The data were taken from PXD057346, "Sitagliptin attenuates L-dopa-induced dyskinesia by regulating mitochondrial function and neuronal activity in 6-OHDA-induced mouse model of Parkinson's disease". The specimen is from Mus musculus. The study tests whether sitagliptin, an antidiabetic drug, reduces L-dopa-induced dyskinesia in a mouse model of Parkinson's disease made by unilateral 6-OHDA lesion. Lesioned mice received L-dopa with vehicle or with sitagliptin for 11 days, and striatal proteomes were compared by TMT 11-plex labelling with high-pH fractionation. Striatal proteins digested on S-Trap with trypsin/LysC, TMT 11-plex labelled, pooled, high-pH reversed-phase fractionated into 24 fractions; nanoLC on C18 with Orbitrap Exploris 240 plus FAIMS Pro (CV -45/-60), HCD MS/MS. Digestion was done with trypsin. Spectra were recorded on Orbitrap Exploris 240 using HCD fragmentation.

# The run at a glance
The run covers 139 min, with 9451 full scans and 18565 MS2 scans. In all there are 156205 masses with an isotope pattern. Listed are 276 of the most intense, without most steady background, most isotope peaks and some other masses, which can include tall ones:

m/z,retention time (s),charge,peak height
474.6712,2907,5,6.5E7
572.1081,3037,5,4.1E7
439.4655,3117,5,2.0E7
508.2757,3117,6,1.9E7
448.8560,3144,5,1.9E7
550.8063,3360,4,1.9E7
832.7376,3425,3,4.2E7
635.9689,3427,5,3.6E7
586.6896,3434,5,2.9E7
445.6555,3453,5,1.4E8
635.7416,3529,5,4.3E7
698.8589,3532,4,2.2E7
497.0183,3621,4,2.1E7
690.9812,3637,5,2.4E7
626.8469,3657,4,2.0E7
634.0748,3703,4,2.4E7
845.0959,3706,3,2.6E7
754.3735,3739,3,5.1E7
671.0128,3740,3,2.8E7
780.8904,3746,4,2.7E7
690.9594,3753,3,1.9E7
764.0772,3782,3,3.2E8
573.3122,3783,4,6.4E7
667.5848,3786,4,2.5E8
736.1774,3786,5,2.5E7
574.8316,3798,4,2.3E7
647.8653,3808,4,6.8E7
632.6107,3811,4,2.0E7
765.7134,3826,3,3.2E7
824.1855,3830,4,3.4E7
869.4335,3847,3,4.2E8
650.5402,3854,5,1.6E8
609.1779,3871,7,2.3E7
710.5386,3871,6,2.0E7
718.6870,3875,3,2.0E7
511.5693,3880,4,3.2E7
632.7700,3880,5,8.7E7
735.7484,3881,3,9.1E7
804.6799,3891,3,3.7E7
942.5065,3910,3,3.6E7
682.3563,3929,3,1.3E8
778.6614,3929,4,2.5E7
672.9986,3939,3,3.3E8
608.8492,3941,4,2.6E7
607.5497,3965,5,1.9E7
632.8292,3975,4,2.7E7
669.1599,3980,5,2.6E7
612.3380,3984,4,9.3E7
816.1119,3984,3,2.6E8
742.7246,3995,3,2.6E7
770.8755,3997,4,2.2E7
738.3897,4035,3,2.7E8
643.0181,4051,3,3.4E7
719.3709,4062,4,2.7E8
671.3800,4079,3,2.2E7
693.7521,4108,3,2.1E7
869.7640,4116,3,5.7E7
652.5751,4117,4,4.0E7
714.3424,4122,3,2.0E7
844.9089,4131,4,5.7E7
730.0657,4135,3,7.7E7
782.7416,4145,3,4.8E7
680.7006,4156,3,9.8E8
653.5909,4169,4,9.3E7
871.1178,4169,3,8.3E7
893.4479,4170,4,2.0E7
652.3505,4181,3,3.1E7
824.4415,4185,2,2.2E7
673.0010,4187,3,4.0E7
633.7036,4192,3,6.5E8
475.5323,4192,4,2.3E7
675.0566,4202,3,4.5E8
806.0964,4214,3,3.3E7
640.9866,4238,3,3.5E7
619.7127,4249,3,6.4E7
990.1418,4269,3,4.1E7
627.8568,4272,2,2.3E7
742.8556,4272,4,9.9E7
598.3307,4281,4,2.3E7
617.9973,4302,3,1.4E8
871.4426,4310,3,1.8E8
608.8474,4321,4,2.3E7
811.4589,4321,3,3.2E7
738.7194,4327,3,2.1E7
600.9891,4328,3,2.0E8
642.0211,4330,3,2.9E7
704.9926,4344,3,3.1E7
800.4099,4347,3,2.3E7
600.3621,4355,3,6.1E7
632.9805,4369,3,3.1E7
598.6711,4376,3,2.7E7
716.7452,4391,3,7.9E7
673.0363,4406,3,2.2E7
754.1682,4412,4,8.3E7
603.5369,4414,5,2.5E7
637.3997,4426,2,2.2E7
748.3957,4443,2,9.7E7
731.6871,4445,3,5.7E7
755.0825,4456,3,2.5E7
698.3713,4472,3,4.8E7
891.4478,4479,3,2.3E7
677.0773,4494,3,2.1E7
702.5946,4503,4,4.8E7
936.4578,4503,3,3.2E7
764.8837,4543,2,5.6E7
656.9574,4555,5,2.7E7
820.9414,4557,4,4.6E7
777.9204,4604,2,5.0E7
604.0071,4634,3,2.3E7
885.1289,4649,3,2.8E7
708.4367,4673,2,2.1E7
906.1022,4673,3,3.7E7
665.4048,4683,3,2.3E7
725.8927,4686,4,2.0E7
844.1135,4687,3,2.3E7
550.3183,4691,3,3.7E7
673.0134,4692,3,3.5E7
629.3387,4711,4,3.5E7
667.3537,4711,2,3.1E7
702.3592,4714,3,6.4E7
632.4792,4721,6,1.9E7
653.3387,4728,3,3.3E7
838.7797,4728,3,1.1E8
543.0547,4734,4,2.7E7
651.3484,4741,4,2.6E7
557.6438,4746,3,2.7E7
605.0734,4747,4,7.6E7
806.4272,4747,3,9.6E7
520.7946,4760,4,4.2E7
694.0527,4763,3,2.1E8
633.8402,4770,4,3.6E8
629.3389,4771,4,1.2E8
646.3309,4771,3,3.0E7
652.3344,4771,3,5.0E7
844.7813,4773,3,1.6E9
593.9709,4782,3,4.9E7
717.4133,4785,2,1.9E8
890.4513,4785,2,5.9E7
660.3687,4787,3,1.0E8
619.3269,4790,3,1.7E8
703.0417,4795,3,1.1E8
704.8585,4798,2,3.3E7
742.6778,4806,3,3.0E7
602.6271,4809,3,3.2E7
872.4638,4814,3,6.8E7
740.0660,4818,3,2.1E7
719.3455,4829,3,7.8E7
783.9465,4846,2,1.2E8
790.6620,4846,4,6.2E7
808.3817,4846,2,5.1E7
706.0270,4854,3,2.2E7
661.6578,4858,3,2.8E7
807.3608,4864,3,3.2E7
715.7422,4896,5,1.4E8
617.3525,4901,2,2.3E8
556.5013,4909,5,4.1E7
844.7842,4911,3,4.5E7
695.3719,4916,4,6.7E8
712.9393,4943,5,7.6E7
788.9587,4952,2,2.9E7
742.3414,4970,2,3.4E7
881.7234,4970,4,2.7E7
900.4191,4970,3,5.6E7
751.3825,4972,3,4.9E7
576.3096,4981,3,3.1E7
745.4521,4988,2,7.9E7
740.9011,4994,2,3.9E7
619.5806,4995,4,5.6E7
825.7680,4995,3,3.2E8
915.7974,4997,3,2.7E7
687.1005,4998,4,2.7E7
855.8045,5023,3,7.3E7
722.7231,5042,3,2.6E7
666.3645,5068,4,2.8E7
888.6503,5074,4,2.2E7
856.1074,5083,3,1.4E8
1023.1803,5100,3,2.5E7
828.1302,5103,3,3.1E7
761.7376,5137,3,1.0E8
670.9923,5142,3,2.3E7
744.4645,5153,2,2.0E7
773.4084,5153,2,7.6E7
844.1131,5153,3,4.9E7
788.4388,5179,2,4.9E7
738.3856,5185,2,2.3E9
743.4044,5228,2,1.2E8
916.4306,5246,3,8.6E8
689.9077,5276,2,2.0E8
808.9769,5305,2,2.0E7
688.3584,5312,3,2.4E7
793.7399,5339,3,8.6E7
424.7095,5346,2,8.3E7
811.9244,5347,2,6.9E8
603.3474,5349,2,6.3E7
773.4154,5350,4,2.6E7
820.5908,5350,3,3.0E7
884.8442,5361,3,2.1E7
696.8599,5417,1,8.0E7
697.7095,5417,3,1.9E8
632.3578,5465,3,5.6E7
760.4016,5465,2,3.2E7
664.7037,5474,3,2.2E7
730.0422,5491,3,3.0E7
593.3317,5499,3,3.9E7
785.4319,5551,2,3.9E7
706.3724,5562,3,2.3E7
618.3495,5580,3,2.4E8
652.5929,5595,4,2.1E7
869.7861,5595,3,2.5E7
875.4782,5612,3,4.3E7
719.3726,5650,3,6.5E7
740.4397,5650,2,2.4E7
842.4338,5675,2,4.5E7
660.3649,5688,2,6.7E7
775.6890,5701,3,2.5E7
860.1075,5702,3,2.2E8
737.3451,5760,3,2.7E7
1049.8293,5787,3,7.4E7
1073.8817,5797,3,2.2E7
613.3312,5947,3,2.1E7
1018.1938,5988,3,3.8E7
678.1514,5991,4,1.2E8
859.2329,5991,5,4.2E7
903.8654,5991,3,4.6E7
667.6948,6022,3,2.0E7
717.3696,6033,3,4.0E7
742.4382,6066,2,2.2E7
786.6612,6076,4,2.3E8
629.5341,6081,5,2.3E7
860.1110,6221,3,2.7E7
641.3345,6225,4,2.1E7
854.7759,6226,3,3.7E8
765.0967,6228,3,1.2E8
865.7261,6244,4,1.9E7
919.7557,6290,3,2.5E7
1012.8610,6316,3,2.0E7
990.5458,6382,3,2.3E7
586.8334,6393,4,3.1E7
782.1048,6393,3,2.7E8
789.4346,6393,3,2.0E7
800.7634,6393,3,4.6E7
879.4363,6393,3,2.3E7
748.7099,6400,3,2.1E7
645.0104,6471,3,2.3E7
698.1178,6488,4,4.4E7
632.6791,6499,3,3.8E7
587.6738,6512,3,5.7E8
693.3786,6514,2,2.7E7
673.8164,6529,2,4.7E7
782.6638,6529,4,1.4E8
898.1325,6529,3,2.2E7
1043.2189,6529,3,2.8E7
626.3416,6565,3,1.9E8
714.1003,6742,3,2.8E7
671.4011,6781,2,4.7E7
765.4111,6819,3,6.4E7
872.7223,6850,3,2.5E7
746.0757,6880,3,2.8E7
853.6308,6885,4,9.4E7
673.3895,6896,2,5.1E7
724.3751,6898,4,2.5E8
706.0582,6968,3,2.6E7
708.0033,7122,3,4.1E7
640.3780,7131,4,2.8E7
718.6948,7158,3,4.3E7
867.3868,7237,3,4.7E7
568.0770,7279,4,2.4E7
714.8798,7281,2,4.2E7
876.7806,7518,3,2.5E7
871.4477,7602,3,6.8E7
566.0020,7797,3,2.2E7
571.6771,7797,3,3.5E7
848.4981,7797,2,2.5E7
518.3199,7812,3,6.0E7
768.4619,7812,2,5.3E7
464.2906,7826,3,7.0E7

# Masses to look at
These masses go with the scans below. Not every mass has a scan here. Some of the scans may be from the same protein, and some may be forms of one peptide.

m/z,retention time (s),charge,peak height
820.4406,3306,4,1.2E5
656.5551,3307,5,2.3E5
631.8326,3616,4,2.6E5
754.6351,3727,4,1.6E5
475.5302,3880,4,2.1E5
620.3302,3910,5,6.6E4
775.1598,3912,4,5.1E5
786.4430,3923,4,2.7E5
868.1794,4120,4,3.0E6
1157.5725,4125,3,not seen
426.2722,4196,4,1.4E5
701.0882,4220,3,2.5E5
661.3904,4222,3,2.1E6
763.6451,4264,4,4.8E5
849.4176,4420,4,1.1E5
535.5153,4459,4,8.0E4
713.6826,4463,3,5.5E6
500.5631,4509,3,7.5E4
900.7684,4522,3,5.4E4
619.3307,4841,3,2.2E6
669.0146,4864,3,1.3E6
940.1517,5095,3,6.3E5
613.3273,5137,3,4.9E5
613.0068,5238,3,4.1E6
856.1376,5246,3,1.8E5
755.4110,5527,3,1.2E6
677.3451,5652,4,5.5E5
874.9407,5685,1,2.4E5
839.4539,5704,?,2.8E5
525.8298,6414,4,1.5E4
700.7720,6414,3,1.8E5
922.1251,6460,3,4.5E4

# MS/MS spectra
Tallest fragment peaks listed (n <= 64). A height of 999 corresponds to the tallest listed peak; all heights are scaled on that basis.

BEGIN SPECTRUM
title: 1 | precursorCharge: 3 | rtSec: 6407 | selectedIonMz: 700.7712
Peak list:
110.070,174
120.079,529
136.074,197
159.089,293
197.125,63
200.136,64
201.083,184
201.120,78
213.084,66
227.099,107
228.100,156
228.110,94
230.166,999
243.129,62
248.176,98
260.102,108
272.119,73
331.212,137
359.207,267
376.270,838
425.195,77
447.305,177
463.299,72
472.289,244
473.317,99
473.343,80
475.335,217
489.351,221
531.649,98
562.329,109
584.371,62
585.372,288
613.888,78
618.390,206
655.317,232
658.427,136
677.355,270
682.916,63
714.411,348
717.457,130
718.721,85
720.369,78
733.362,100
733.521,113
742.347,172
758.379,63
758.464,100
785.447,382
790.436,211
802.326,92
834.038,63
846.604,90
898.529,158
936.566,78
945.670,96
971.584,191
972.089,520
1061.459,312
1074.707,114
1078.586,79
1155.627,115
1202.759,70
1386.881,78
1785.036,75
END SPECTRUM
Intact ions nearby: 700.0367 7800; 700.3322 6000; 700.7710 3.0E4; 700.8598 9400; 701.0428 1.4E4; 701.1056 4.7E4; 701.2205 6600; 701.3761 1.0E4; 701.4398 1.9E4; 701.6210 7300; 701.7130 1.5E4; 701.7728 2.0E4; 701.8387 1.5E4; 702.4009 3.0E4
Proposed peptide: (tmt)-ELIEALQEVLK(tmt)K(tmt)
Certainty: 99%
Annotated peaks:
ion	m/z
intact tag	230.166
y1	376.270
b5	785.447
b4	714.411
b3	585.372
b1	359.207
b2	472.289
b6	898.529
a1	331.212
y7++	658.427
b8	1155.627
y5	1074.707
y2	733.521
y9++	758.464
y4	945.670
y3	846.604
y4++	473.343
y8	1386.881
y6	1202.759

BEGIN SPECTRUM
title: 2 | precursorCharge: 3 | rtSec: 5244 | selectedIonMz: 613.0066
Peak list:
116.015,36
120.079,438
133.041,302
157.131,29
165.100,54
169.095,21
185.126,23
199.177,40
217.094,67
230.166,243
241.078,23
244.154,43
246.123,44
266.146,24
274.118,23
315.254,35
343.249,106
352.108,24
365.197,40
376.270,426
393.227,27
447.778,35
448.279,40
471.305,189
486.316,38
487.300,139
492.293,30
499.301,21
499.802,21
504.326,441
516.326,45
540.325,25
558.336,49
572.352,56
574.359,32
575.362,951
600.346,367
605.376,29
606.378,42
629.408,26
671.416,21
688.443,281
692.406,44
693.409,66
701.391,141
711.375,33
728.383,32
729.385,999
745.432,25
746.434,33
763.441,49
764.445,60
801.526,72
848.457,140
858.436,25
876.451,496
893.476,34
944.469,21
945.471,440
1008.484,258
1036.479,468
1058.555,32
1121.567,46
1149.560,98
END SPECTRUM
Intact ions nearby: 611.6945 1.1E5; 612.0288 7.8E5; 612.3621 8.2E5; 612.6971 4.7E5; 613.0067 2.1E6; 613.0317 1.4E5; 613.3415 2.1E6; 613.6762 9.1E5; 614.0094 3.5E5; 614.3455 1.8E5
Proposed peptide: (tmt)-LQEEFC(cam)LIAQK(tmt)
Certainty: 99%
Annotated peaks:
ion	m/z
b4	729.385
y3	575.362
b5	876.451
b6	1036.479
y2	504.326
F immonium	120.079
y1	376.270
b3	600.346
C(cam) immonium	133.041
y4	688.443
a6	1008.484
intact tag	230.166
b2	471.305
a4	701.391
a5	848.457
y2-NH3	487.300
b1	343.249
b7	1149.560
y5	801.526
a3	572.352
y3-NH3	558.336
a7	1121.567
internal-C(cam)L-CO	246.123
y2-NH3++	244.154
y2-H2O	486.316
a1	315.254
b4-H2O	711.375
internal-IA-CO	157.131
b5-H2O	858.436
internal-C(cam)L	274.118
internal-IA	185.126
y4-NH3	671.416
Apparently also in the isolation window: (tmt)-YVISAIPPALGM(ox)K(tmt), 3+, precursor 612.03. Ions: b2 492.293, b3 605.376, b4 692.406, y4 693.409, b5 763.441, y5 764.445

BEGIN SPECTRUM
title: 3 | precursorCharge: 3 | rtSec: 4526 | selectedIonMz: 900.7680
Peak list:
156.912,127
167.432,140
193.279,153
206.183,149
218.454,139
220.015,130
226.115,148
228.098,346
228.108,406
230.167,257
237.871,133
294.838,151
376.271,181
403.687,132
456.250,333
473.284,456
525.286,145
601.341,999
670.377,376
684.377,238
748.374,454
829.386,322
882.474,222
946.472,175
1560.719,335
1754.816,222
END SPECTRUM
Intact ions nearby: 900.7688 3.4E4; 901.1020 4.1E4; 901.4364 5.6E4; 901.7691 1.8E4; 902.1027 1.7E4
Proposed peptide: (tmt)-SGVQM(ox)PTPPPSGYNAWDTLPSPR
Certainty: 90%
Annotated peaks:
ion	m/z
b4	601.341
b3	473.284
b5	748.374
y6	670.377
y14	1560.719
y4	456.250
y15++	829.386
intact tag	230.167
b5-CH4SO	684.377
b7-CH4SO	882.474
y16	1754.816
b7	946.472

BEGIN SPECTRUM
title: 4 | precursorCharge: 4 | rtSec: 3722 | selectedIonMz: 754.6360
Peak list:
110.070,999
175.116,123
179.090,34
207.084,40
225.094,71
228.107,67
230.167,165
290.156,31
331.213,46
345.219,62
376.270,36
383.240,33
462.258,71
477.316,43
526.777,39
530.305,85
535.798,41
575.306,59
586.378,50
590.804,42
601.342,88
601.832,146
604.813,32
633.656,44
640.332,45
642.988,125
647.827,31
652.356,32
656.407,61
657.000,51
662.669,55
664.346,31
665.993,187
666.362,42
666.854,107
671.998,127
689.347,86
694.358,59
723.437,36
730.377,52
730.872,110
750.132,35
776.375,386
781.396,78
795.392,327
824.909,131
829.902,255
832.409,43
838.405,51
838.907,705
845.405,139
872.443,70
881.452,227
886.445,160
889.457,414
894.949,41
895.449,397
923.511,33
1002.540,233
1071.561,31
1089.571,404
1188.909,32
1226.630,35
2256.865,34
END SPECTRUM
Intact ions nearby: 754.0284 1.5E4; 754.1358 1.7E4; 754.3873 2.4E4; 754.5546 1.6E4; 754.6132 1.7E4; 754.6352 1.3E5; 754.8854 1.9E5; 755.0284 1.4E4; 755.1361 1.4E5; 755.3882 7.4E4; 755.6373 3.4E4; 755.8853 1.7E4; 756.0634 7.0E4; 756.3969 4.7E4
Proposed peptide: (tmt)-TQAAEDK(tmt)EEESLHSIISNTEAVR
Certainty: 99%
Annotated peaks:
ion	m/z
H immonium	110.070
b11++	838.907
y8	889.457
y10	1089.571
b12++	895.449
y7	776.375
b10++	795.392
b11-H2O++	829.902
y9	1002.540
intact tag	230.167
b12-H2O++	886.445
b7++	601.832
b6	845.405
b14+++	671.998
b13+++	642.988
y1	175.116
b9++	730.872
b4	601.342
y6	689.347
b3	530.305
internal-HS	225.094
y3	345.219
y5	575.306
b5	730.377
b1	331.213
internal-HS-H2O	207.084
p-H2O++++	750.132
y11	1226.630
y11-H2O++	604.813
y10-H2O	1071.561

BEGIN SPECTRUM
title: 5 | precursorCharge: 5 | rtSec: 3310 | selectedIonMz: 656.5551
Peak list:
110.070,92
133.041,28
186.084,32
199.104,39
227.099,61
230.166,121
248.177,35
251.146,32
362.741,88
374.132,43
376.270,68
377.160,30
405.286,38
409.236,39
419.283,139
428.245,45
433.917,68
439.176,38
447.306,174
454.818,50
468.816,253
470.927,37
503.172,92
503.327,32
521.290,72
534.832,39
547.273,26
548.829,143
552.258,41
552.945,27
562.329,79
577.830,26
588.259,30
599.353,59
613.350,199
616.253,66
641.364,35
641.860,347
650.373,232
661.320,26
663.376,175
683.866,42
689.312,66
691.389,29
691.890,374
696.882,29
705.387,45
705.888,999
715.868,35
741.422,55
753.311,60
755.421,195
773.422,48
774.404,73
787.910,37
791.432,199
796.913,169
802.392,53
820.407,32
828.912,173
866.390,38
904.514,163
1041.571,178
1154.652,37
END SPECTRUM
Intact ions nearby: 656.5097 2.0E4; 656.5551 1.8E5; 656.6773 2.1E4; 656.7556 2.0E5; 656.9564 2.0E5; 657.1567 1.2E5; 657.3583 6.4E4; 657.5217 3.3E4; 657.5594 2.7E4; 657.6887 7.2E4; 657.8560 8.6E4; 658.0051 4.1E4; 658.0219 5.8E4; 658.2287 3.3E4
Proposed peptide: (tmt)-HK(tmt)LVC(cam)EGQVLPEM(ox)EIHLQTDAK(tmt)
Certainty: 99%
Annotated peaks:
ion	m/z
b8++	705.888
b7++	641.860
b4++	468.816
y5	791.432
b6++	613.350
b9++	755.421
y7	1041.571
y4	663.376
y2	447.306
y12++	828.912
y12-CH4SO++	796.913
y6	904.514
b5++	548.829
b3++	419.283
intact tag	230.166
H immonium	110.070
internal-PEM(ox)E	503.172
b2++	362.741
y3	562.329
y5-NH3	774.404
y7++	521.290
y1	376.270
internal-PEM(ox)EI	616.253
internal-PE	227.099
internal-PEM(ox)EIH	753.311
y5-H2O	773.422
b7+++	428.245
internal-PEM(ox)	374.132
y10-CH4SO++	683.866
internal-PE-CO	199.104
b6+++	409.236
y8	1154.652
b8+++	470.927
y10++	715.868
y12-NH3++	820.407
internal-IH	251.146
internal-GQ	186.084
b8-H2O++	696.882
C(cam) immonium	133.041
y12+++	552.945
y8++	577.830

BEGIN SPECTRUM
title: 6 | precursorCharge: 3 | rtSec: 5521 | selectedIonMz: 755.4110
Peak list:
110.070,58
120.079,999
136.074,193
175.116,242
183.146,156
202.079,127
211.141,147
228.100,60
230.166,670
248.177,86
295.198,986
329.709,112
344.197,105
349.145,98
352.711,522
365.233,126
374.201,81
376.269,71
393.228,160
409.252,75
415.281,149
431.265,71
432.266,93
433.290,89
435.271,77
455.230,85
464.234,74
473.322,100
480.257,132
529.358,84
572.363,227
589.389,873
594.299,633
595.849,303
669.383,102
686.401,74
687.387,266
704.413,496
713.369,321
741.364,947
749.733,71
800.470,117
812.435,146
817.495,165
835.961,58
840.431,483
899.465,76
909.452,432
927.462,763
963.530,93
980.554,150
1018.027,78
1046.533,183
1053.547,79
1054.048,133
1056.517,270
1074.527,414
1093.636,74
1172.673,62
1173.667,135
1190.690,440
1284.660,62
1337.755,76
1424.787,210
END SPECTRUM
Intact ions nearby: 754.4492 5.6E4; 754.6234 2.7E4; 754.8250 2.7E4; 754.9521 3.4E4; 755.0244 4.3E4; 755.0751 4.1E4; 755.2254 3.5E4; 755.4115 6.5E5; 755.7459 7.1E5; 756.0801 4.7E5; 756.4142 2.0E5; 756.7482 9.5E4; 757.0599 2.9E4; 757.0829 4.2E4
Proposed peptide: (tmt)-YSNFVSFPLYLN(deam)GK(tmt)R
Certainty: 99%
Annotated peaks:
ion	m/z
F immonium	120.079
y3++	295.198
b4	741.364
y3	589.389
b6	927.462
intact tag	230.166
b3	594.299
y4++	352.711
y4	704.413
b5	840.431
y8	1190.690
b6-H2O	909.452
b7	1074.527
a4	713.369
y8++	595.849
b7-H2O	1056.517
y4-NH3	687.387
y1	175.116
y3-NH3	572.363
y10	1424.787
Y immonium	136.074
a7	1046.533
y5	817.495
b1	393.228
internal-PL-CO	183.146
y6	980.554
internal-GK(tmt)	415.281
internal-PL	211.141
a5	812.435
y8-NH3	1173.667
b2	480.257
internal-SN	202.079
a1	365.233
y5-NH3	800.470
y4-NH3++	344.197
y9++	669.383
internal-SNF	349.145
y6-NH3	963.530
internal-PLY	374.201
a6	899.465
y9	1337.755
y5++	409.252
y7	1093.636
y4-H2O	686.401
p-NH3+++	749.733
b9	1284.660
y12++	835.961

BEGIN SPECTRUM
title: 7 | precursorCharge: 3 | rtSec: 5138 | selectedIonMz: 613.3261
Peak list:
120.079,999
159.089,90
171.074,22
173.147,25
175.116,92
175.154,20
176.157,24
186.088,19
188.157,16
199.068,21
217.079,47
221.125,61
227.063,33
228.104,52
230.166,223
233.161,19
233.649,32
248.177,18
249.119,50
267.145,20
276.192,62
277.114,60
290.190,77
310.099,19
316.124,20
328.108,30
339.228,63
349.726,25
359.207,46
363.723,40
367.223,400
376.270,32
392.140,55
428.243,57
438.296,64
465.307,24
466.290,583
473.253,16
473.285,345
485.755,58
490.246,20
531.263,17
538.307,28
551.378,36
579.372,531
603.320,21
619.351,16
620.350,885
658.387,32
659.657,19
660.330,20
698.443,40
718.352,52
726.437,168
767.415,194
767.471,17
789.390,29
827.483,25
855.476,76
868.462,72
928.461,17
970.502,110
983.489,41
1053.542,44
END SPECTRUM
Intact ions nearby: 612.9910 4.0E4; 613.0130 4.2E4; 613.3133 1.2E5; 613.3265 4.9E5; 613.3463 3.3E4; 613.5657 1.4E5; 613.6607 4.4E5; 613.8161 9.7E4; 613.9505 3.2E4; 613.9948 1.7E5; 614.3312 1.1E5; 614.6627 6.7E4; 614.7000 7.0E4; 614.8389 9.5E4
Proposed peptide: (tmt)-HVLFEDTFFD(-h2o)K(tmt)
Certainty: 90%
Annotated peaks:
ion	m/z
F immonium	120.079
y3	620.350
b2	466.290
b3	579.372
b1	367.223
y2	473.285
intact tag	230.166
y4	767.415
b4	726.437
b6	970.502
b3++	290.190
b5	855.476
y5	868.462
a2	438.296
a1	339.228
internal-TF-CO	221.125
internal-FE	277.114
b6++	485.755
b5++	428.243
internal-FED	392.140
internal-TF	249.119
internal-DT	217.079
b7-H2O	1053.542
y6	983.489
b4++	363.723
a4	698.443
a3	551.378
b2++	233.649
y1	376.270
a5	827.483
y3-NH3	603.320
internal-DT-H2O	199.068

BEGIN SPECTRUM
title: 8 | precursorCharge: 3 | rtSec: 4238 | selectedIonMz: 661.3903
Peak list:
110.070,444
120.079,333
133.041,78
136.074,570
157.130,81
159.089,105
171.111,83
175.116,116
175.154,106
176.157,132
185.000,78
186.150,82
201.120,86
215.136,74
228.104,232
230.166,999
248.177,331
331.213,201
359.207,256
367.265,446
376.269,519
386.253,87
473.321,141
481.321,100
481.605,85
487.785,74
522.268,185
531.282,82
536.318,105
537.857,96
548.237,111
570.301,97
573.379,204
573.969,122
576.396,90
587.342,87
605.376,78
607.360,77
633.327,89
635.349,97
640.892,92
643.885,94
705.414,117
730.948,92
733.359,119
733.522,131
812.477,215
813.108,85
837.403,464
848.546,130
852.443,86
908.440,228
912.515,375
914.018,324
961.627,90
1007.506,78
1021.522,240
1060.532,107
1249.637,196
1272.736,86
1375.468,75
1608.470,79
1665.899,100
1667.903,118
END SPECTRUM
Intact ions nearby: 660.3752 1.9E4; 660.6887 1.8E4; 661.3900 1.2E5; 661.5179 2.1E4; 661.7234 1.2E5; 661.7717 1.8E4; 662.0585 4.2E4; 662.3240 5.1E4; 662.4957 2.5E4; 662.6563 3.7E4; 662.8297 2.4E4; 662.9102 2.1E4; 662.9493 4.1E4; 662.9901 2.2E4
Proposed peptide: (tmt)-EYLSDALLDK(tmt)K(tmt)
Certainty: 99%
Annotated peaks:
ion	m/z
intact tag	230.166
Y immonium	136.074
y1	376.269
b5	837.403
y2++	367.265
b1	359.207
b7	1021.522
b6	908.440
y10++	812.477
y6++	573.379
a1	331.213
b9	1249.637
b2	522.268
y2	733.522
y3	848.546
y4++	481.321
b3	635.349
y5++	537.857
y9++	730.948
y4	961.627
internal-LS	201.120
a3	607.360

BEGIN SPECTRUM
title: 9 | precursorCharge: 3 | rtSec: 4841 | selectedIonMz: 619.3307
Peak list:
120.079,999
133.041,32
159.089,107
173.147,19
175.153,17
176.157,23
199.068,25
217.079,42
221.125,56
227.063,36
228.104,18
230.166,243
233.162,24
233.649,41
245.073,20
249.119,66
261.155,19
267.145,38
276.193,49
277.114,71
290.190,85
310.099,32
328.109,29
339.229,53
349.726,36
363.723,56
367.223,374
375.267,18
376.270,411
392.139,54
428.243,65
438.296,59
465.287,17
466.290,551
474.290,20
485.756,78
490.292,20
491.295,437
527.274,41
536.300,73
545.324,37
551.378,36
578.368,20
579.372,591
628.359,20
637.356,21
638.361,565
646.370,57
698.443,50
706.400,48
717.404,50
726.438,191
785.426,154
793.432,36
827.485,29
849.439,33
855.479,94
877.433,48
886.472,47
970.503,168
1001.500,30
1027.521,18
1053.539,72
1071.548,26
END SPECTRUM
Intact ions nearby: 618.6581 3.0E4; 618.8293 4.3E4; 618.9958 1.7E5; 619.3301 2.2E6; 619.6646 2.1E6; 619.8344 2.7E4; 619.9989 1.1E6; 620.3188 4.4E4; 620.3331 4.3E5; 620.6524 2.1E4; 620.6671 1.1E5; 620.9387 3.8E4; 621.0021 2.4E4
Compared with scan 7, this peptide measures about 18.01 Da heavier. Shared peaks include that scan's b3++, b4, b4++, b5, b5++, b6, b6++ and y1. Shifted by that mass: that scan's y2 to 491.295, y3 to 638.361, y4 to 785.426, y5 to 886.472, y6 to 1001.500.
Proposed peptide: (tmt)-HVLFEDTFFDK(tmt)
Certainty: 99%
Annotated peaks:
ion	m/z
F immonium	120.079
b3	579.372
y3	638.361
b2	466.290
y2	491.295
y1	376.270
b1	367.223
intact tag	230.166
b4	726.438
b6	970.503
y4	785.426
b5	855.479
b3++	290.190
b6++	485.756
b7-H2O	1053.539
internal-FE	277.114
internal-TF	249.119
b5++	428.243
a2	438.296
b4++	363.723
internal-TF-CO	221.125
internal-FED	392.139
a1	339.229
a4	698.443
y5	886.472
internal-DT	217.079
b7-H2O++	527.274
b2++	233.649
a3	551.378
internal-ED-H2O	227.063
y6	1001.500
a5	827.485
b7	1071.548
internal-DT-H2O	199.068
internal-LF-CO	233.162
internal-ED	245.073
internal-LF	261.155

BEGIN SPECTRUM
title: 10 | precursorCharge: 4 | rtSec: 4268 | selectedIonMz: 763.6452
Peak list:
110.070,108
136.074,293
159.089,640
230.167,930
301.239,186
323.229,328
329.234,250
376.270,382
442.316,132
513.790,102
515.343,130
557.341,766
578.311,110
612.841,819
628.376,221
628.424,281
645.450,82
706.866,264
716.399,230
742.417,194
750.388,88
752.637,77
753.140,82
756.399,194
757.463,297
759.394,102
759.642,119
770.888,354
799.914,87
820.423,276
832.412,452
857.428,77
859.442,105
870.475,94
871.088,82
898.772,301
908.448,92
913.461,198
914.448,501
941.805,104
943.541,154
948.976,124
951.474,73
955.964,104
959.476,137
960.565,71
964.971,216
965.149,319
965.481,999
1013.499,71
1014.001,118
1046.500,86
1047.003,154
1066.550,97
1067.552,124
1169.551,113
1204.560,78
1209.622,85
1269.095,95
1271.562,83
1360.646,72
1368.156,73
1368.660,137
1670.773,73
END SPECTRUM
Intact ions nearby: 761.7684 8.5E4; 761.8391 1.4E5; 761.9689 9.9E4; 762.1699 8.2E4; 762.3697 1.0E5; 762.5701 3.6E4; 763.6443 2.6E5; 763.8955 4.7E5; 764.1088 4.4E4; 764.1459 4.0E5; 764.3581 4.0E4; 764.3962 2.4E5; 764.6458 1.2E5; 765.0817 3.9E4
Proposed peptide: (tmt)-VIDANQREAWVSNDTYWELRK(tmt)
Certainty: 99%
Annotated peaks:
ion	m/z
intact tag	230.167
y7++	612.841
b3	557.341
W immonium	159.089
b14++	914.448
y18+++	832.412
y1	376.270
y10++	770.888
y3++	323.229
y4-NH3	757.463
Y immonium	136.074
y3-NH3	628.424
y11++	820.423
b10++	706.866
b1	329.234
b4	628.376
b15++	964.971
y12++	913.461
b11++	756.399
b5	742.417
a1	301.239
y5-NH3	943.541
b16++ 13C	1047.003
b2	442.316
y2-NH3	515.343
y13++	948.976
p-NH3++++ 13C	759.642
y14++ 13C	1014.001
b8++	578.311
b15-H2O++	955.964
p-NH3++++	759.394
b7++	513.790
b6	870.475
y20+++	908.448
b12++	799.914
b16++	1046.500
b9-NH3	1209.622
y3	645.450
y5	960.565
y14++	1013.499

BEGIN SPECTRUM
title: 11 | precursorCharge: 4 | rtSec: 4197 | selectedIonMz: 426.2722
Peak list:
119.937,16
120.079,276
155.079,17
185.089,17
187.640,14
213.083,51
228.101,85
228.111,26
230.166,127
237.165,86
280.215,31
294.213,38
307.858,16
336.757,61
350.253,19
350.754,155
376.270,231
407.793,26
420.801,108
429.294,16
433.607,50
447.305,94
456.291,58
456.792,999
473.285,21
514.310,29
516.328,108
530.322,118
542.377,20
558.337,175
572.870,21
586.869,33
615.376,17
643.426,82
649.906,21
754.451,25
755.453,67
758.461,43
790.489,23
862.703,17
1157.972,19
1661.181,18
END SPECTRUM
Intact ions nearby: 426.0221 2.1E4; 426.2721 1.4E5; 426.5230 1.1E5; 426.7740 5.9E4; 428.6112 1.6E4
Proposed peptide: (tmt)-K(tmt)LPDFLT(-h2o)AK(tmt)
Certainty: 90%
Annotated peaks:
ion	m/z
b4++	456.792
F immonium	120.079
y1	376.270
b2++	350.754
intact tag	230.166
b5++	530.322
y2	447.305
y4	643.426
internal-PD	213.083
b1++	294.213
b6++	586.869
y5	790.489
internal-PD-CO	185.089
internal-T(-h2o)A	155.079
y2-H2O	429.294

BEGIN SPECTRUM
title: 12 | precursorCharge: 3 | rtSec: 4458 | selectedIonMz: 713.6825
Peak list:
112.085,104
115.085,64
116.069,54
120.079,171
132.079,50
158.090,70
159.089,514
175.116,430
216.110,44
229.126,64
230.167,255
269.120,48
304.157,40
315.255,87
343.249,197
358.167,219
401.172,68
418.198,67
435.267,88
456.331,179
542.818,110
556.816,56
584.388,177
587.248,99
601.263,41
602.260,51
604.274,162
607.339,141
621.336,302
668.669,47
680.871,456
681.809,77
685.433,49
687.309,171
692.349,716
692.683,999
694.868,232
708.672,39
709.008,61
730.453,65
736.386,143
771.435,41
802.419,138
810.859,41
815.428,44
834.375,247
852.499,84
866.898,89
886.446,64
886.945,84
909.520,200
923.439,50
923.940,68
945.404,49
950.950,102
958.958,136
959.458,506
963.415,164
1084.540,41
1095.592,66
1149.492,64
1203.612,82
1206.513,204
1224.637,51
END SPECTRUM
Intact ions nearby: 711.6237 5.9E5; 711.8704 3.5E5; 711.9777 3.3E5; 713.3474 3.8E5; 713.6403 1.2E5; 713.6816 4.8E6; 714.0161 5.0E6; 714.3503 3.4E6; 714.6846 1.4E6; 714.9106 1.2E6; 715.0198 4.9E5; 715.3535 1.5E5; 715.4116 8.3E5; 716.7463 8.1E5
Proposed peptide: (tmt)-LIQERGWEFM(ox)WNER
Certainty: 99%
Annotated peaks:
ion	m/z
p-CH4SO+++ 13C	692.683
p-CH4SO+++	692.349
W immonium	159.089
y1	175.116
b8++	621.336
intact tag	230.167
y6-CH4SO	834.375
b9++	694.868
y9-CH4SO	1206.513
b6-NH3	909.520
b1	343.249
b2	456.331
b3	584.388
F immonium	120.079
y5-CH4SO	687.309
y7-CH4SO	963.415
y4	604.274
R-NH3 immonium	112.085
y4-NH3	587.248
b5++	435.267
a1	315.255
b5-NH3	852.499
y1-NH3	158.090
y3-NH3	401.172
y3	418.198
b7-NH3	1095.592
y8-CH4SO	1149.492
b7++	556.816
b8-NH3	1224.637
y2	304.157

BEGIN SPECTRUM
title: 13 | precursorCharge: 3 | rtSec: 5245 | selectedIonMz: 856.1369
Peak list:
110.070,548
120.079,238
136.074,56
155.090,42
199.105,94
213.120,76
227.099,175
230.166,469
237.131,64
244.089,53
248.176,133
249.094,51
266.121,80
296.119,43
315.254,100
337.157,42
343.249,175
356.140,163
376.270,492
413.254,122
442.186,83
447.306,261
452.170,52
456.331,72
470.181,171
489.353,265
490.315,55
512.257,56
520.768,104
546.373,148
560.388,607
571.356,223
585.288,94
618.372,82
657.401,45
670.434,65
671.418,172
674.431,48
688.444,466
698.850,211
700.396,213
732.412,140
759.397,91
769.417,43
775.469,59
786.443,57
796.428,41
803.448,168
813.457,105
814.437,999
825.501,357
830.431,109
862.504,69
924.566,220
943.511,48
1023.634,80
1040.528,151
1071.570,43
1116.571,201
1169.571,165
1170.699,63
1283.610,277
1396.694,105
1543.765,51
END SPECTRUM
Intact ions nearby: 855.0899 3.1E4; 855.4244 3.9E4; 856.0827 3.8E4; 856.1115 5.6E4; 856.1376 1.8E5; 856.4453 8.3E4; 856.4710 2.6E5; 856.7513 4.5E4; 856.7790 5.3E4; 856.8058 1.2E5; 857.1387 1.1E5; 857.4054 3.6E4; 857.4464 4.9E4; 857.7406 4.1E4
Proposed peptide: (tmt)-ILN(deam)ENPEENLFVVHQAIK(tmt)
Certainty: 99%
Annotated peaks:
ion	m/z
b5	814.437
y3	560.388
H immonium	110.070
y1	376.270
intact tag	230.166
y4	688.444
y5	825.501
b9	1283.610
y2	489.353
F immonium	120.079
b3	571.356
y6	924.566
b4	700.396
b1	343.249
internal-PE	227.099
y4-NH3	671.418
internal-ENPE	470.181
b8	1169.571
internal-PEE	356.140
b7	1040.528
y5++	413.254
b10	1396.694
a1	315.254
internal-PE-CO	199.105
internal-HQ	266.121
y7	1023.634
b2	456.331
y4-H2O	670.434
internal-VH	237.131
y8	1170.699
a5	786.443
internal-EN	244.089
b11	1543.765
internal-HQA	337.157
b5-H2O	796.428

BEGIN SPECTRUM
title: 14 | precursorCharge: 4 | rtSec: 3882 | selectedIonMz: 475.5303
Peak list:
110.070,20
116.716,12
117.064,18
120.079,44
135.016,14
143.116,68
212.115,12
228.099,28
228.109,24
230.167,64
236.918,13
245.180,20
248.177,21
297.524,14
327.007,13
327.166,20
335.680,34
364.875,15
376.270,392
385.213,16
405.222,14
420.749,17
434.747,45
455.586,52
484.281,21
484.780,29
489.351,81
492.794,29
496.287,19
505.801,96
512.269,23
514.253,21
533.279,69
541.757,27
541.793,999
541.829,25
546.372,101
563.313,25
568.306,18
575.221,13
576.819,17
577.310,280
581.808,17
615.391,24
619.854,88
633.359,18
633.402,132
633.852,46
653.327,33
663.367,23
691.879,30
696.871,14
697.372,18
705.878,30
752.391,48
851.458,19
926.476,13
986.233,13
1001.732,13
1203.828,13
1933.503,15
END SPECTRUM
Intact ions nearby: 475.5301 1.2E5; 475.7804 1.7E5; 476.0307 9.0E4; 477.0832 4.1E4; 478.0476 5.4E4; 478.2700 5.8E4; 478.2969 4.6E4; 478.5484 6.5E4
Proposed peptide: REVERVVVDALSGLK(tmt)
Certainty: 99%
Annotated peaks:
ion	m/z
b9++	541.793
y1	376.270
b10++	577.310
y4	633.402
y3	546.372
y2	489.351
b9-NH3++	533.279
intact tag	230.167
b6-NH3	752.391
b11++	633.852
b7++	434.747
b5++	335.680
b5-NH3	653.327
b13++	705.878
y4-H2O	615.391
b4	514.253
b8++	484.281
y2++	245.180
b5-NH3++	327.166
b7-NH3	851.458
b13-H2O++ 13C	697.372
b10-H2O++	568.306
b3	385.213
b13-H2O++	696.871

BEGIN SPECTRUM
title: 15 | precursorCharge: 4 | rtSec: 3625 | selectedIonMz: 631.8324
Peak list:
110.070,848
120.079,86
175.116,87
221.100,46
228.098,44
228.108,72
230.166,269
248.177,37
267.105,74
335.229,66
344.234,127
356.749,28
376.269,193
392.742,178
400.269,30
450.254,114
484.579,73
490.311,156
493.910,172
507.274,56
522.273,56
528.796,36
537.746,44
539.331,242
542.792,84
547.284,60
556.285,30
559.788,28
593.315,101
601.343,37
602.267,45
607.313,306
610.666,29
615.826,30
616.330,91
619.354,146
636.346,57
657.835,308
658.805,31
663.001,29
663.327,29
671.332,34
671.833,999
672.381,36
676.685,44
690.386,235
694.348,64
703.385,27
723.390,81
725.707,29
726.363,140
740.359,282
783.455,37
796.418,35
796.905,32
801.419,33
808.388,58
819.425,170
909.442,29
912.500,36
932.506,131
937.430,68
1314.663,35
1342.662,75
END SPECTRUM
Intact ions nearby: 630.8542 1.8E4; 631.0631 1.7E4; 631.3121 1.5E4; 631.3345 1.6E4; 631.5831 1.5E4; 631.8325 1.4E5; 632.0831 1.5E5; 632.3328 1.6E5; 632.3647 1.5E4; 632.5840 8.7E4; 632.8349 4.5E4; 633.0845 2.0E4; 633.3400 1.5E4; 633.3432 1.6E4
Proposed peptide: (tmt)-LGLRN(deam)DNAEEHLLEAENK(tmt)
Certainty: 98%
Annotated peaks:
ion	m/z
b10++	671.833
H immonium	110.070
b9++	607.313
b11++	740.359
intact tag	230.166
y4	690.386
y1	376.269
b5++	392.742
b11+++	493.910
y5	819.425
y2	490.311
y3	619.354
y6	932.506
b6++	450.254
b8++	542.792
b10	1342.662
internal-EH	267.105
b4++	335.229
b7++	507.274
y3-H2O	601.343
y4-H2O	672.381
a10	1314.663
y5-H2O	801.419
b12++	796.905
b2	400.269
b14-NH3++	909.442
b10-NH3++	663.327

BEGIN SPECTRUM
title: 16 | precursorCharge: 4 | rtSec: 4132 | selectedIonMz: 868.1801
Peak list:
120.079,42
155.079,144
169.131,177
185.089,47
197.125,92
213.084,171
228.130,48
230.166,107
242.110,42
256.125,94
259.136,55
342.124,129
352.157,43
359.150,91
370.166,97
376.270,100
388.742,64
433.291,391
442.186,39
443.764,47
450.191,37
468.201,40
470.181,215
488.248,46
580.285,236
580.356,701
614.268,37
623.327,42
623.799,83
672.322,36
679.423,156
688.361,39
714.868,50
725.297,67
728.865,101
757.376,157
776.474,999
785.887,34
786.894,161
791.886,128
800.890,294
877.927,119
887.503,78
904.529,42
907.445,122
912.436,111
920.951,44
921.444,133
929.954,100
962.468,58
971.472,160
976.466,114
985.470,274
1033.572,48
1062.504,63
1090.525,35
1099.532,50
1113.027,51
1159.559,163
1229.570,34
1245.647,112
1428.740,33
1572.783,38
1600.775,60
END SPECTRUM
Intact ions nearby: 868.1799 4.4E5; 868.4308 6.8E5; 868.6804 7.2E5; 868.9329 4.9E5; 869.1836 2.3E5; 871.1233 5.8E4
Proposed peptide: (tmt)-EESLAREDSPLGSPGSQPGTPDEQPVFGK(tmt)
Certainty: 99%
Annotated peaks:
ion	m/z
y5	776.474
y3	580.356
y2	433.291
b13++	800.890
b17++	985.470
b8++	580.285
internal-PDEQ	470.181
internal-PV-CO	169.131
internal-PD	213.084
b8	1159.559
b12++	757.376
y4	679.423
internal-PG	155.079
b16++	921.444
internal-PDE	342.124
b13-H2O++	791.886
b15++	877.927
b17-H2O++	976.466
y9	1245.647
b16-H2O++	912.436
intact tag	230.166
b11++	728.865
y1	376.270
internal-PGSQ	370.166
internal-PGT	256.125
internal-PV	197.125
b9++	623.799
y6-NH3	887.503
y5++	388.742
b19++	1062.504
b13	1600.775
b20++	1113.027
y7	1033.572
internal-SP	185.089
b2	488.248
internal-GSP	242.110
y6	904.529
y9++	623.327
F immonium	120.079
internal-PGTPD	468.201
b4	688.361
a13	1572.783
b10++	672.322
b9-NH3	1229.570

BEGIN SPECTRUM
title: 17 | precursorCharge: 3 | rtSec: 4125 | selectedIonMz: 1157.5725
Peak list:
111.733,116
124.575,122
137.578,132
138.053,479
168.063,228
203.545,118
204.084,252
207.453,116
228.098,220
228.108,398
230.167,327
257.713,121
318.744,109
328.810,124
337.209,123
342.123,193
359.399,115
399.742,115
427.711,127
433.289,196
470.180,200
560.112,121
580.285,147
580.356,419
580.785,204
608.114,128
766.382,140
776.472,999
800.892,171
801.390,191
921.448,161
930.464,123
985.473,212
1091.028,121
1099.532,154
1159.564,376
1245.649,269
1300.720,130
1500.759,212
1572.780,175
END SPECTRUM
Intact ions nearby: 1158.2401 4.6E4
Proposed peptide: (tmt)-EESLAREDSPLGSPGSQPGTPDEQPVFGK(tmt) isolated at M+1
Certainty: 90%
Annotated peaks:
ion	m/z
y5	776.472
y3	580.356
b8	1159.564
intact tag	230.167
y9	1245.649
y12	1500.759
b17++	985.473
b8++ 13C	580.785
internal-PDEQ	470.180
y2	433.289
internal-PDE	342.123
b13++ 13C	801.390
b13++	800.892
b16++	921.448
b8++	580.285

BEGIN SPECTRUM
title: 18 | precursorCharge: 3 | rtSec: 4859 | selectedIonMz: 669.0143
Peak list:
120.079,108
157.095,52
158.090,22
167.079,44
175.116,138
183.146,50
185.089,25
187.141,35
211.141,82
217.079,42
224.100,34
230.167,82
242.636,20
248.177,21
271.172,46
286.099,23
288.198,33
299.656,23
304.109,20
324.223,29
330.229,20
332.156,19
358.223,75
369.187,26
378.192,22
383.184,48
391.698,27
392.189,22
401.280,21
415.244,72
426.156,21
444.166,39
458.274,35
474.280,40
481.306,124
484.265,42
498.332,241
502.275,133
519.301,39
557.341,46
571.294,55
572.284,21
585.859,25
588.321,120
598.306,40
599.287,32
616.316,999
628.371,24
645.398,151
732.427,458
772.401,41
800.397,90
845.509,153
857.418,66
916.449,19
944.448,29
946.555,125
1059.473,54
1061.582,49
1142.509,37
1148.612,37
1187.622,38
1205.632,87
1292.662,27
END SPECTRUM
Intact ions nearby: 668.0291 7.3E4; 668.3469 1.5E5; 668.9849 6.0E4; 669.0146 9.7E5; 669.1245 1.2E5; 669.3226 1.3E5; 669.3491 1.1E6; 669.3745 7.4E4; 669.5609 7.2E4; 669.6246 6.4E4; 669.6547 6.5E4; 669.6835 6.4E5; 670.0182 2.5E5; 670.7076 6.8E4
Proposed peptide: (tmt)-QGSNPSGSDTLSFPLLR
Certainty: 99%
Annotated peaks:
ion	m/z
b4	616.316
y6	732.427
y4	498.332
y7	845.509
y5	645.398
y1	175.116
b3	502.275
y8	946.555
y4-NH3	481.306
a4	588.321
F immonium	120.079
b6	800.397
y11	1205.632
internal-PL	211.141
intact tag	230.167
b1	358.223
b2	415.244
b7	857.418
b9	1059.473
internal-PS-CO	157.095
internal-PL-CO	183.146
y9	1061.582
y2-NH3	271.172
internal-PS-H2O	167.079
internal-DT	217.079
b3-H2O	484.265
a6	772.401
a3	474.280
b4-H2O	598.306
internal-PSGSD	444.166
y11-H2O	1187.622
y10	1148.612
b10-H2O	1142.509
y2	288.198
b4-NH3	599.287
b8	944.448
internal-PLL	324.223
y12	1292.662
internal-PS	185.089
y5-NH3	628.371
internal-SDT-H2O	286.099
y1-NH3	158.090
y3	401.280
internal-SDT	304.109
a1	330.229
a8	916.449
internal-SFP	332.156

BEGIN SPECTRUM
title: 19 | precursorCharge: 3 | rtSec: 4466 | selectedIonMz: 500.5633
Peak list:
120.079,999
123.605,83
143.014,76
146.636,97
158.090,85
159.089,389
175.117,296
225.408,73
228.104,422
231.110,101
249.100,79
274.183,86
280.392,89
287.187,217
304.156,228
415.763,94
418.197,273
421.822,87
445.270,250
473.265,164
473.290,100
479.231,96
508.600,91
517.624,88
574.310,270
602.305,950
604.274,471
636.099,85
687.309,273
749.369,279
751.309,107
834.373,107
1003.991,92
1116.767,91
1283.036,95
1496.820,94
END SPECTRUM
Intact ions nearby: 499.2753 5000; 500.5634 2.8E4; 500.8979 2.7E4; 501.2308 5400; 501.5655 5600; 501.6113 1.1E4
Against scan 12, the neutral mass is about 639.36 Da lighter. Shared peaks include that scan's y1, y2, y3 and y4.
Proposed peptide: (tmt)-GWEFM(ox)WNER
Certainty: 99%
Annotated peaks:
ion	m/z
F immonium	120.079
b3	602.305
y4	604.274
W immonium	159.089
y1	175.117
b4	749.369
y5-CH4SO	687.309
y3	418.197
a3	574.310
a2	445.270
y2	304.156
b1	287.187
b2	473.265
y5	751.309
y6-CH4SO	834.373
p-CH4SO+++	479.231
y1-NH3	158.090

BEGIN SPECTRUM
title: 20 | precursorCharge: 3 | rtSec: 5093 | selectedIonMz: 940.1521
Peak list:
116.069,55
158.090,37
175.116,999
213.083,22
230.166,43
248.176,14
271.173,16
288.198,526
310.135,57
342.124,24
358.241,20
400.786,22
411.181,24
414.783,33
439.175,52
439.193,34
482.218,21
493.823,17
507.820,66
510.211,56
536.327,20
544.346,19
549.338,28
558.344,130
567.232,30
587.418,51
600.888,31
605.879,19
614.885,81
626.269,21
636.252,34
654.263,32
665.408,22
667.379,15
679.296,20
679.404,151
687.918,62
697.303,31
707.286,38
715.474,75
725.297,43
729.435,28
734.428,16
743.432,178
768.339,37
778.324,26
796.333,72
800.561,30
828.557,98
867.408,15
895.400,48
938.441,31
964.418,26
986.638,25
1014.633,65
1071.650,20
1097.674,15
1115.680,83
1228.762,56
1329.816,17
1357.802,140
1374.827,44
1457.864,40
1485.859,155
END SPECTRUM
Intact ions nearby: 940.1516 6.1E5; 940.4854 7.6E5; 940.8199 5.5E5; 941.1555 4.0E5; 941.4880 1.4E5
Proposed peptide: no confident match

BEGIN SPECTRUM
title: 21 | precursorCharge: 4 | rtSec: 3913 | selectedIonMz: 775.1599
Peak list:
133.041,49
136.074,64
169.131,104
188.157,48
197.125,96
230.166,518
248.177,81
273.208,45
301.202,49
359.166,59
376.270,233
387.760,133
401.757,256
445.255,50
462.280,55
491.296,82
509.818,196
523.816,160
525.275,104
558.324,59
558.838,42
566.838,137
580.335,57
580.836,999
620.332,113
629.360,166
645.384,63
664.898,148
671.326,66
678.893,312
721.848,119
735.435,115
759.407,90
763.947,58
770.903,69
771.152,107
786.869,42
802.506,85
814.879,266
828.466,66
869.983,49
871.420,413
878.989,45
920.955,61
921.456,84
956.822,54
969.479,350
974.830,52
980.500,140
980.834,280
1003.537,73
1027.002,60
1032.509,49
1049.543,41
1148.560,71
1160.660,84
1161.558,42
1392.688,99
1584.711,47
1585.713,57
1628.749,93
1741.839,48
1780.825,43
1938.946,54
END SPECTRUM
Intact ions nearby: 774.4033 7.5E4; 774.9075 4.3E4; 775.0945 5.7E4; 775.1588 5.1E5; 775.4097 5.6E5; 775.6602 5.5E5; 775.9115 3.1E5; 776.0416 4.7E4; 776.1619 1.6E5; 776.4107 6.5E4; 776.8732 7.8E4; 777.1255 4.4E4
Proposed peptide: (tmt)-AGSK(tmt)PFNPVLGETYEC(cam)IREDK(tmt)
Certainty: 99%
Annotated peaks:
ion	m/z
b7++	580.836
intact tag	230.166
y12++	871.420
y14++	969.479
b9++	678.893
y11++	814.879
b4++	401.757
y1	376.270
b8++	629.360
b6++	523.816
y9++	721.848
b10++	735.435
y3	620.332
p-NH3++++ 13C	771.152
internal-PV-CO	169.131
y6++	525.275
internal-PV	197.125
y11	1628.749
y4-NH3	759.407
b4	802.506
b7	1160.660
y13++ 13C	921.456
y2	491.296
y17++	1148.560
p-NH3++++	770.903
y8++	671.326
b12++	828.466
Y immonium	136.074
y13++	920.955
internal-PFN	359.166
b11++	763.947
b3	445.255
b1	301.202
y6-NH3	1032.509
C(cam) immonium	133.041
b13-H2O++	869.983
y12	1741.839
a1	273.208
b13++	878.989
y7-NH3	1161.558
y6	1049.543

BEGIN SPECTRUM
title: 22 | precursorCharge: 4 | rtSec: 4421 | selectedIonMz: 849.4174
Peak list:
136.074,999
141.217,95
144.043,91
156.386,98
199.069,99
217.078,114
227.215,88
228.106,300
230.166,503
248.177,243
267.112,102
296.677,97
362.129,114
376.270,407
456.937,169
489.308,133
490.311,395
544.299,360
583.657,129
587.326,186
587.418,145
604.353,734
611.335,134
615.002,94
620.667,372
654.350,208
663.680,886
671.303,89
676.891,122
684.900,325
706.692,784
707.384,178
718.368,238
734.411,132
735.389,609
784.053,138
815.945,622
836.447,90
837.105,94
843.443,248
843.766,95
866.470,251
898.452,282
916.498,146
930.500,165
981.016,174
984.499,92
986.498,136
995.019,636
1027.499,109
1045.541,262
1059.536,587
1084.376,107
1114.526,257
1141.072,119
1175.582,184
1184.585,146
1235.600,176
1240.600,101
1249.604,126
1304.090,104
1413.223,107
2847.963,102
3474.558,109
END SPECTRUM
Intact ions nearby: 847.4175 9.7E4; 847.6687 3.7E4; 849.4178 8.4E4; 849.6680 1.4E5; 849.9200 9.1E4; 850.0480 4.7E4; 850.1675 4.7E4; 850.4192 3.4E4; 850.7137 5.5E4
Proposed peptide: (tmt)-K(tmt)GPLGRWDFDTQEEYSEYMNNK(tmt)
Certainty: 99%
Annotated peaks:
ion	m/z
Y immonium	136.074
b13+++	663.680
b14+++	706.692
y3	604.353
b13++	995.019
b10++	815.945
y4	735.389
b14++	1059.536
intact tag	230.166
y1	376.270
y2	490.311
b12+++	620.667
b10+++	544.299
b8++	684.900
y5	898.452
y7	1114.526
b11++	866.470
y4-NH3	718.368
y3-NH3	587.326
b16-H2O++	1175.582
b8+++	456.937
b12++	930.500
b16++	1184.585
b1	587.418
b13-NH3++	986.498
b15++	1141.072
internal-DT	217.078
y6	1027.499
b17-NH3++	1240.600
internal-DT-H2O	199.069

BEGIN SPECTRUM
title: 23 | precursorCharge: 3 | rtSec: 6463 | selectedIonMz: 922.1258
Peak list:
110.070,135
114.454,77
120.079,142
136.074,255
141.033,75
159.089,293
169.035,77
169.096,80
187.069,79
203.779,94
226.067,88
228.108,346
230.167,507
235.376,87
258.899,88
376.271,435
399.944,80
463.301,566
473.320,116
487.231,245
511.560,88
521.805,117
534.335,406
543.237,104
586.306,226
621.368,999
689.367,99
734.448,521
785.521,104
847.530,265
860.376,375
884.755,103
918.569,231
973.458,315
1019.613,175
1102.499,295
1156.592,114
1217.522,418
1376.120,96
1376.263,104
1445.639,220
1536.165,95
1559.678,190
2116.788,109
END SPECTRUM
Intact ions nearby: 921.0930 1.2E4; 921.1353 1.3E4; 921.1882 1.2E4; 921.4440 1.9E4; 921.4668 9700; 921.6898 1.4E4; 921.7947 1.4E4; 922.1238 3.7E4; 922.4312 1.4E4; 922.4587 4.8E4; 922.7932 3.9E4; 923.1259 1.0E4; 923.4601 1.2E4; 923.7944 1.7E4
Proposed peptide: (tmt)-NGANC(cam)NLEDLDNWTALISASK(tmt)
Certainty: 99%
Annotated peaks:
ion	m/z
y4	621.368
y2	463.301
y5	734.448
intact tag	230.167
y1	376.271
b9	1217.522
y3	534.335
b6	860.376
b7	973.458
b8	1102.499
W immonium	159.089
y6	847.530
y7	918.569
b4	586.306
b11	1445.639
b12	1559.678
y8	1019.613

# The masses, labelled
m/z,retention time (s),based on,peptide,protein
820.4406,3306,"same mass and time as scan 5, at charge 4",(tmt)-HK(tmt)LVC(cam)EGQVLPEM(ox)EIHLQTDAK(tmt),Trap1
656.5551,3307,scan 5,(tmt)-HK(tmt)LVC(cam)EGQVLPEM(ox)EIHLQTDAK(tmt),Trap1
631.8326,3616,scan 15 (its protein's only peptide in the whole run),(tmt)-LGLRN(deam)DNAEEHLLEAENK(tmt),Bcap29 (rests on one peptide)
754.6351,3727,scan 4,(tmt)-TQAAEDK(tmt)EEESLHSIISNTEAVR,Trap1
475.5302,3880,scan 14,REVERVVVDALSGLK(tmt),Ckmt1
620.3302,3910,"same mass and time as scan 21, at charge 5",(tmt)-AGSK(tmt)PFNPVLGETYEC(cam)IREDK(tmt),Osbpl6
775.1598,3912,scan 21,(tmt)-AGSK(tmt)PFNPVLGETYEC(cam)IREDK(tmt),Osbpl6
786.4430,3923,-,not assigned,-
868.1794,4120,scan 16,(tmt)-EESLAREDSPLGSPGSQPGTPDEQPVFGK(tmt),Ermn
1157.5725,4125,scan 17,(tmt)-EESLAREDSPLGSPGSQPGTPDEQPVFGK(tmt) isolated at M+1,Ermn
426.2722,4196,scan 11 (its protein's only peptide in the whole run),(tmt)-K(tmt)LPDFLT(-h2o)AK(tmt),Api5 (rests on one peptide)
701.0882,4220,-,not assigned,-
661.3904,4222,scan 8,(tmt)-EYLSDALLDK(tmt)K(tmt),Kidins220
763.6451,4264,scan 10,(tmt)-VIDANQREAWVSNDTYWELRK(tmt),Osbpl6
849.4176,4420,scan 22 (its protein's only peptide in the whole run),(tmt)-K(tmt)GPLGRWDFDTQEEYSEYMNNK(tmt),Ik (rests on one peptide)
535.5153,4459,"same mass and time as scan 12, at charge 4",(tmt)-LIQERGWEFM(ox)WNER,Ckmt1 (or a close relative)
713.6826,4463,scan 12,(tmt)-LIQERGWEFM(ox)WNER,Ckmt1 (or a close relative)
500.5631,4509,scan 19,(tmt)-GWEFM(ox)WNER,Ckmt1 (or a close relative)
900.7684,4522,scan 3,(tmt)-SGVQM(ox)PTPPPSGYNAWDTLPSPR,Ankib1
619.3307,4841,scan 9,(tmt)-HVLFEDTFFDK(tmt),Sv2b
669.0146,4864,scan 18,(tmt)-QGSNPSGSDTLSFPLLR,Ankib1
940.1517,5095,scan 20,not assigned,-
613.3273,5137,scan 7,(tmt)-HVLFEDTFFD(-h2o)K(tmt),Sv2b
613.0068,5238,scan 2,(tmt)-LQEEFC(cam)LIAQK(tmt),Osbpl6
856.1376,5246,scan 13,(tmt)-ILN(deam)ENPEENLFVVHQAIK(tmt),Ermn
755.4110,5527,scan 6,(tmt)-YSNFVSFPLYLN(deam)GK(tmt)R,Trap1
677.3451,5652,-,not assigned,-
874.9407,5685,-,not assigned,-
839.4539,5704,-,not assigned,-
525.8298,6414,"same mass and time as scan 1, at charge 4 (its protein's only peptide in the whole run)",(tmt)-ELIEALQEVLK(tmt)K(tmt),Cartpt (or a close relative) (rests on one peptide)
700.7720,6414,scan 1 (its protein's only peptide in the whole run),(tmt)-ELIEALQEVLK(tmt)K(tmt),Cartpt (or a close relative) (rests on one peptide)
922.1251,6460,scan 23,(tmt)-NGANC(cam)NLEDLDNWTALISASK(tmt),Kidins220

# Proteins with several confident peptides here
- Scans 2, 10 and 21: 3 peptides of Oxysterol-binding protein-related protein 6 (Osbpl6, Q8BXR9). These scans cover residues 399-409, 668-688 and 926-946 of its 959 residues.
- Scans 3 and 18: 2 peptides of Ankyrin repeat and IBR domain-containing protein 1 (Ankib1, Q6ZPS6). These scans cover residues 285-307 and 437-453 of its 1085 residues.
- Scans 4, 5 and 6: 3 peptides of Heat shock protein 75 kDa, mitochondrial (Trap1, Q9CQN1). These scans cover residues 62-84, 131-152 and 279-293 of its 706 residues.
- Scans 8 and 23: 2 peptides of Kinase D-interacting substrate of 220 kDa (Kidins220, E9Q9B7). These scans cover residues 60-80 and 1594-1604 of its 1793 residues.
- Scans 12, 14 and 19: 3 peptides of Creatine kinase U-type, mitochondrial (Ckmt1, P30275). These scans cover residues 186-200 and 297-310 of its 418 residues. 2 of the peptides could also come from a close relative.
- Scans 13, 16 and 17: 2 peptides of Ermin (Ermn, Q5EBJ4). These scans cover residues 78-95 and 215-243 of its 281 residues.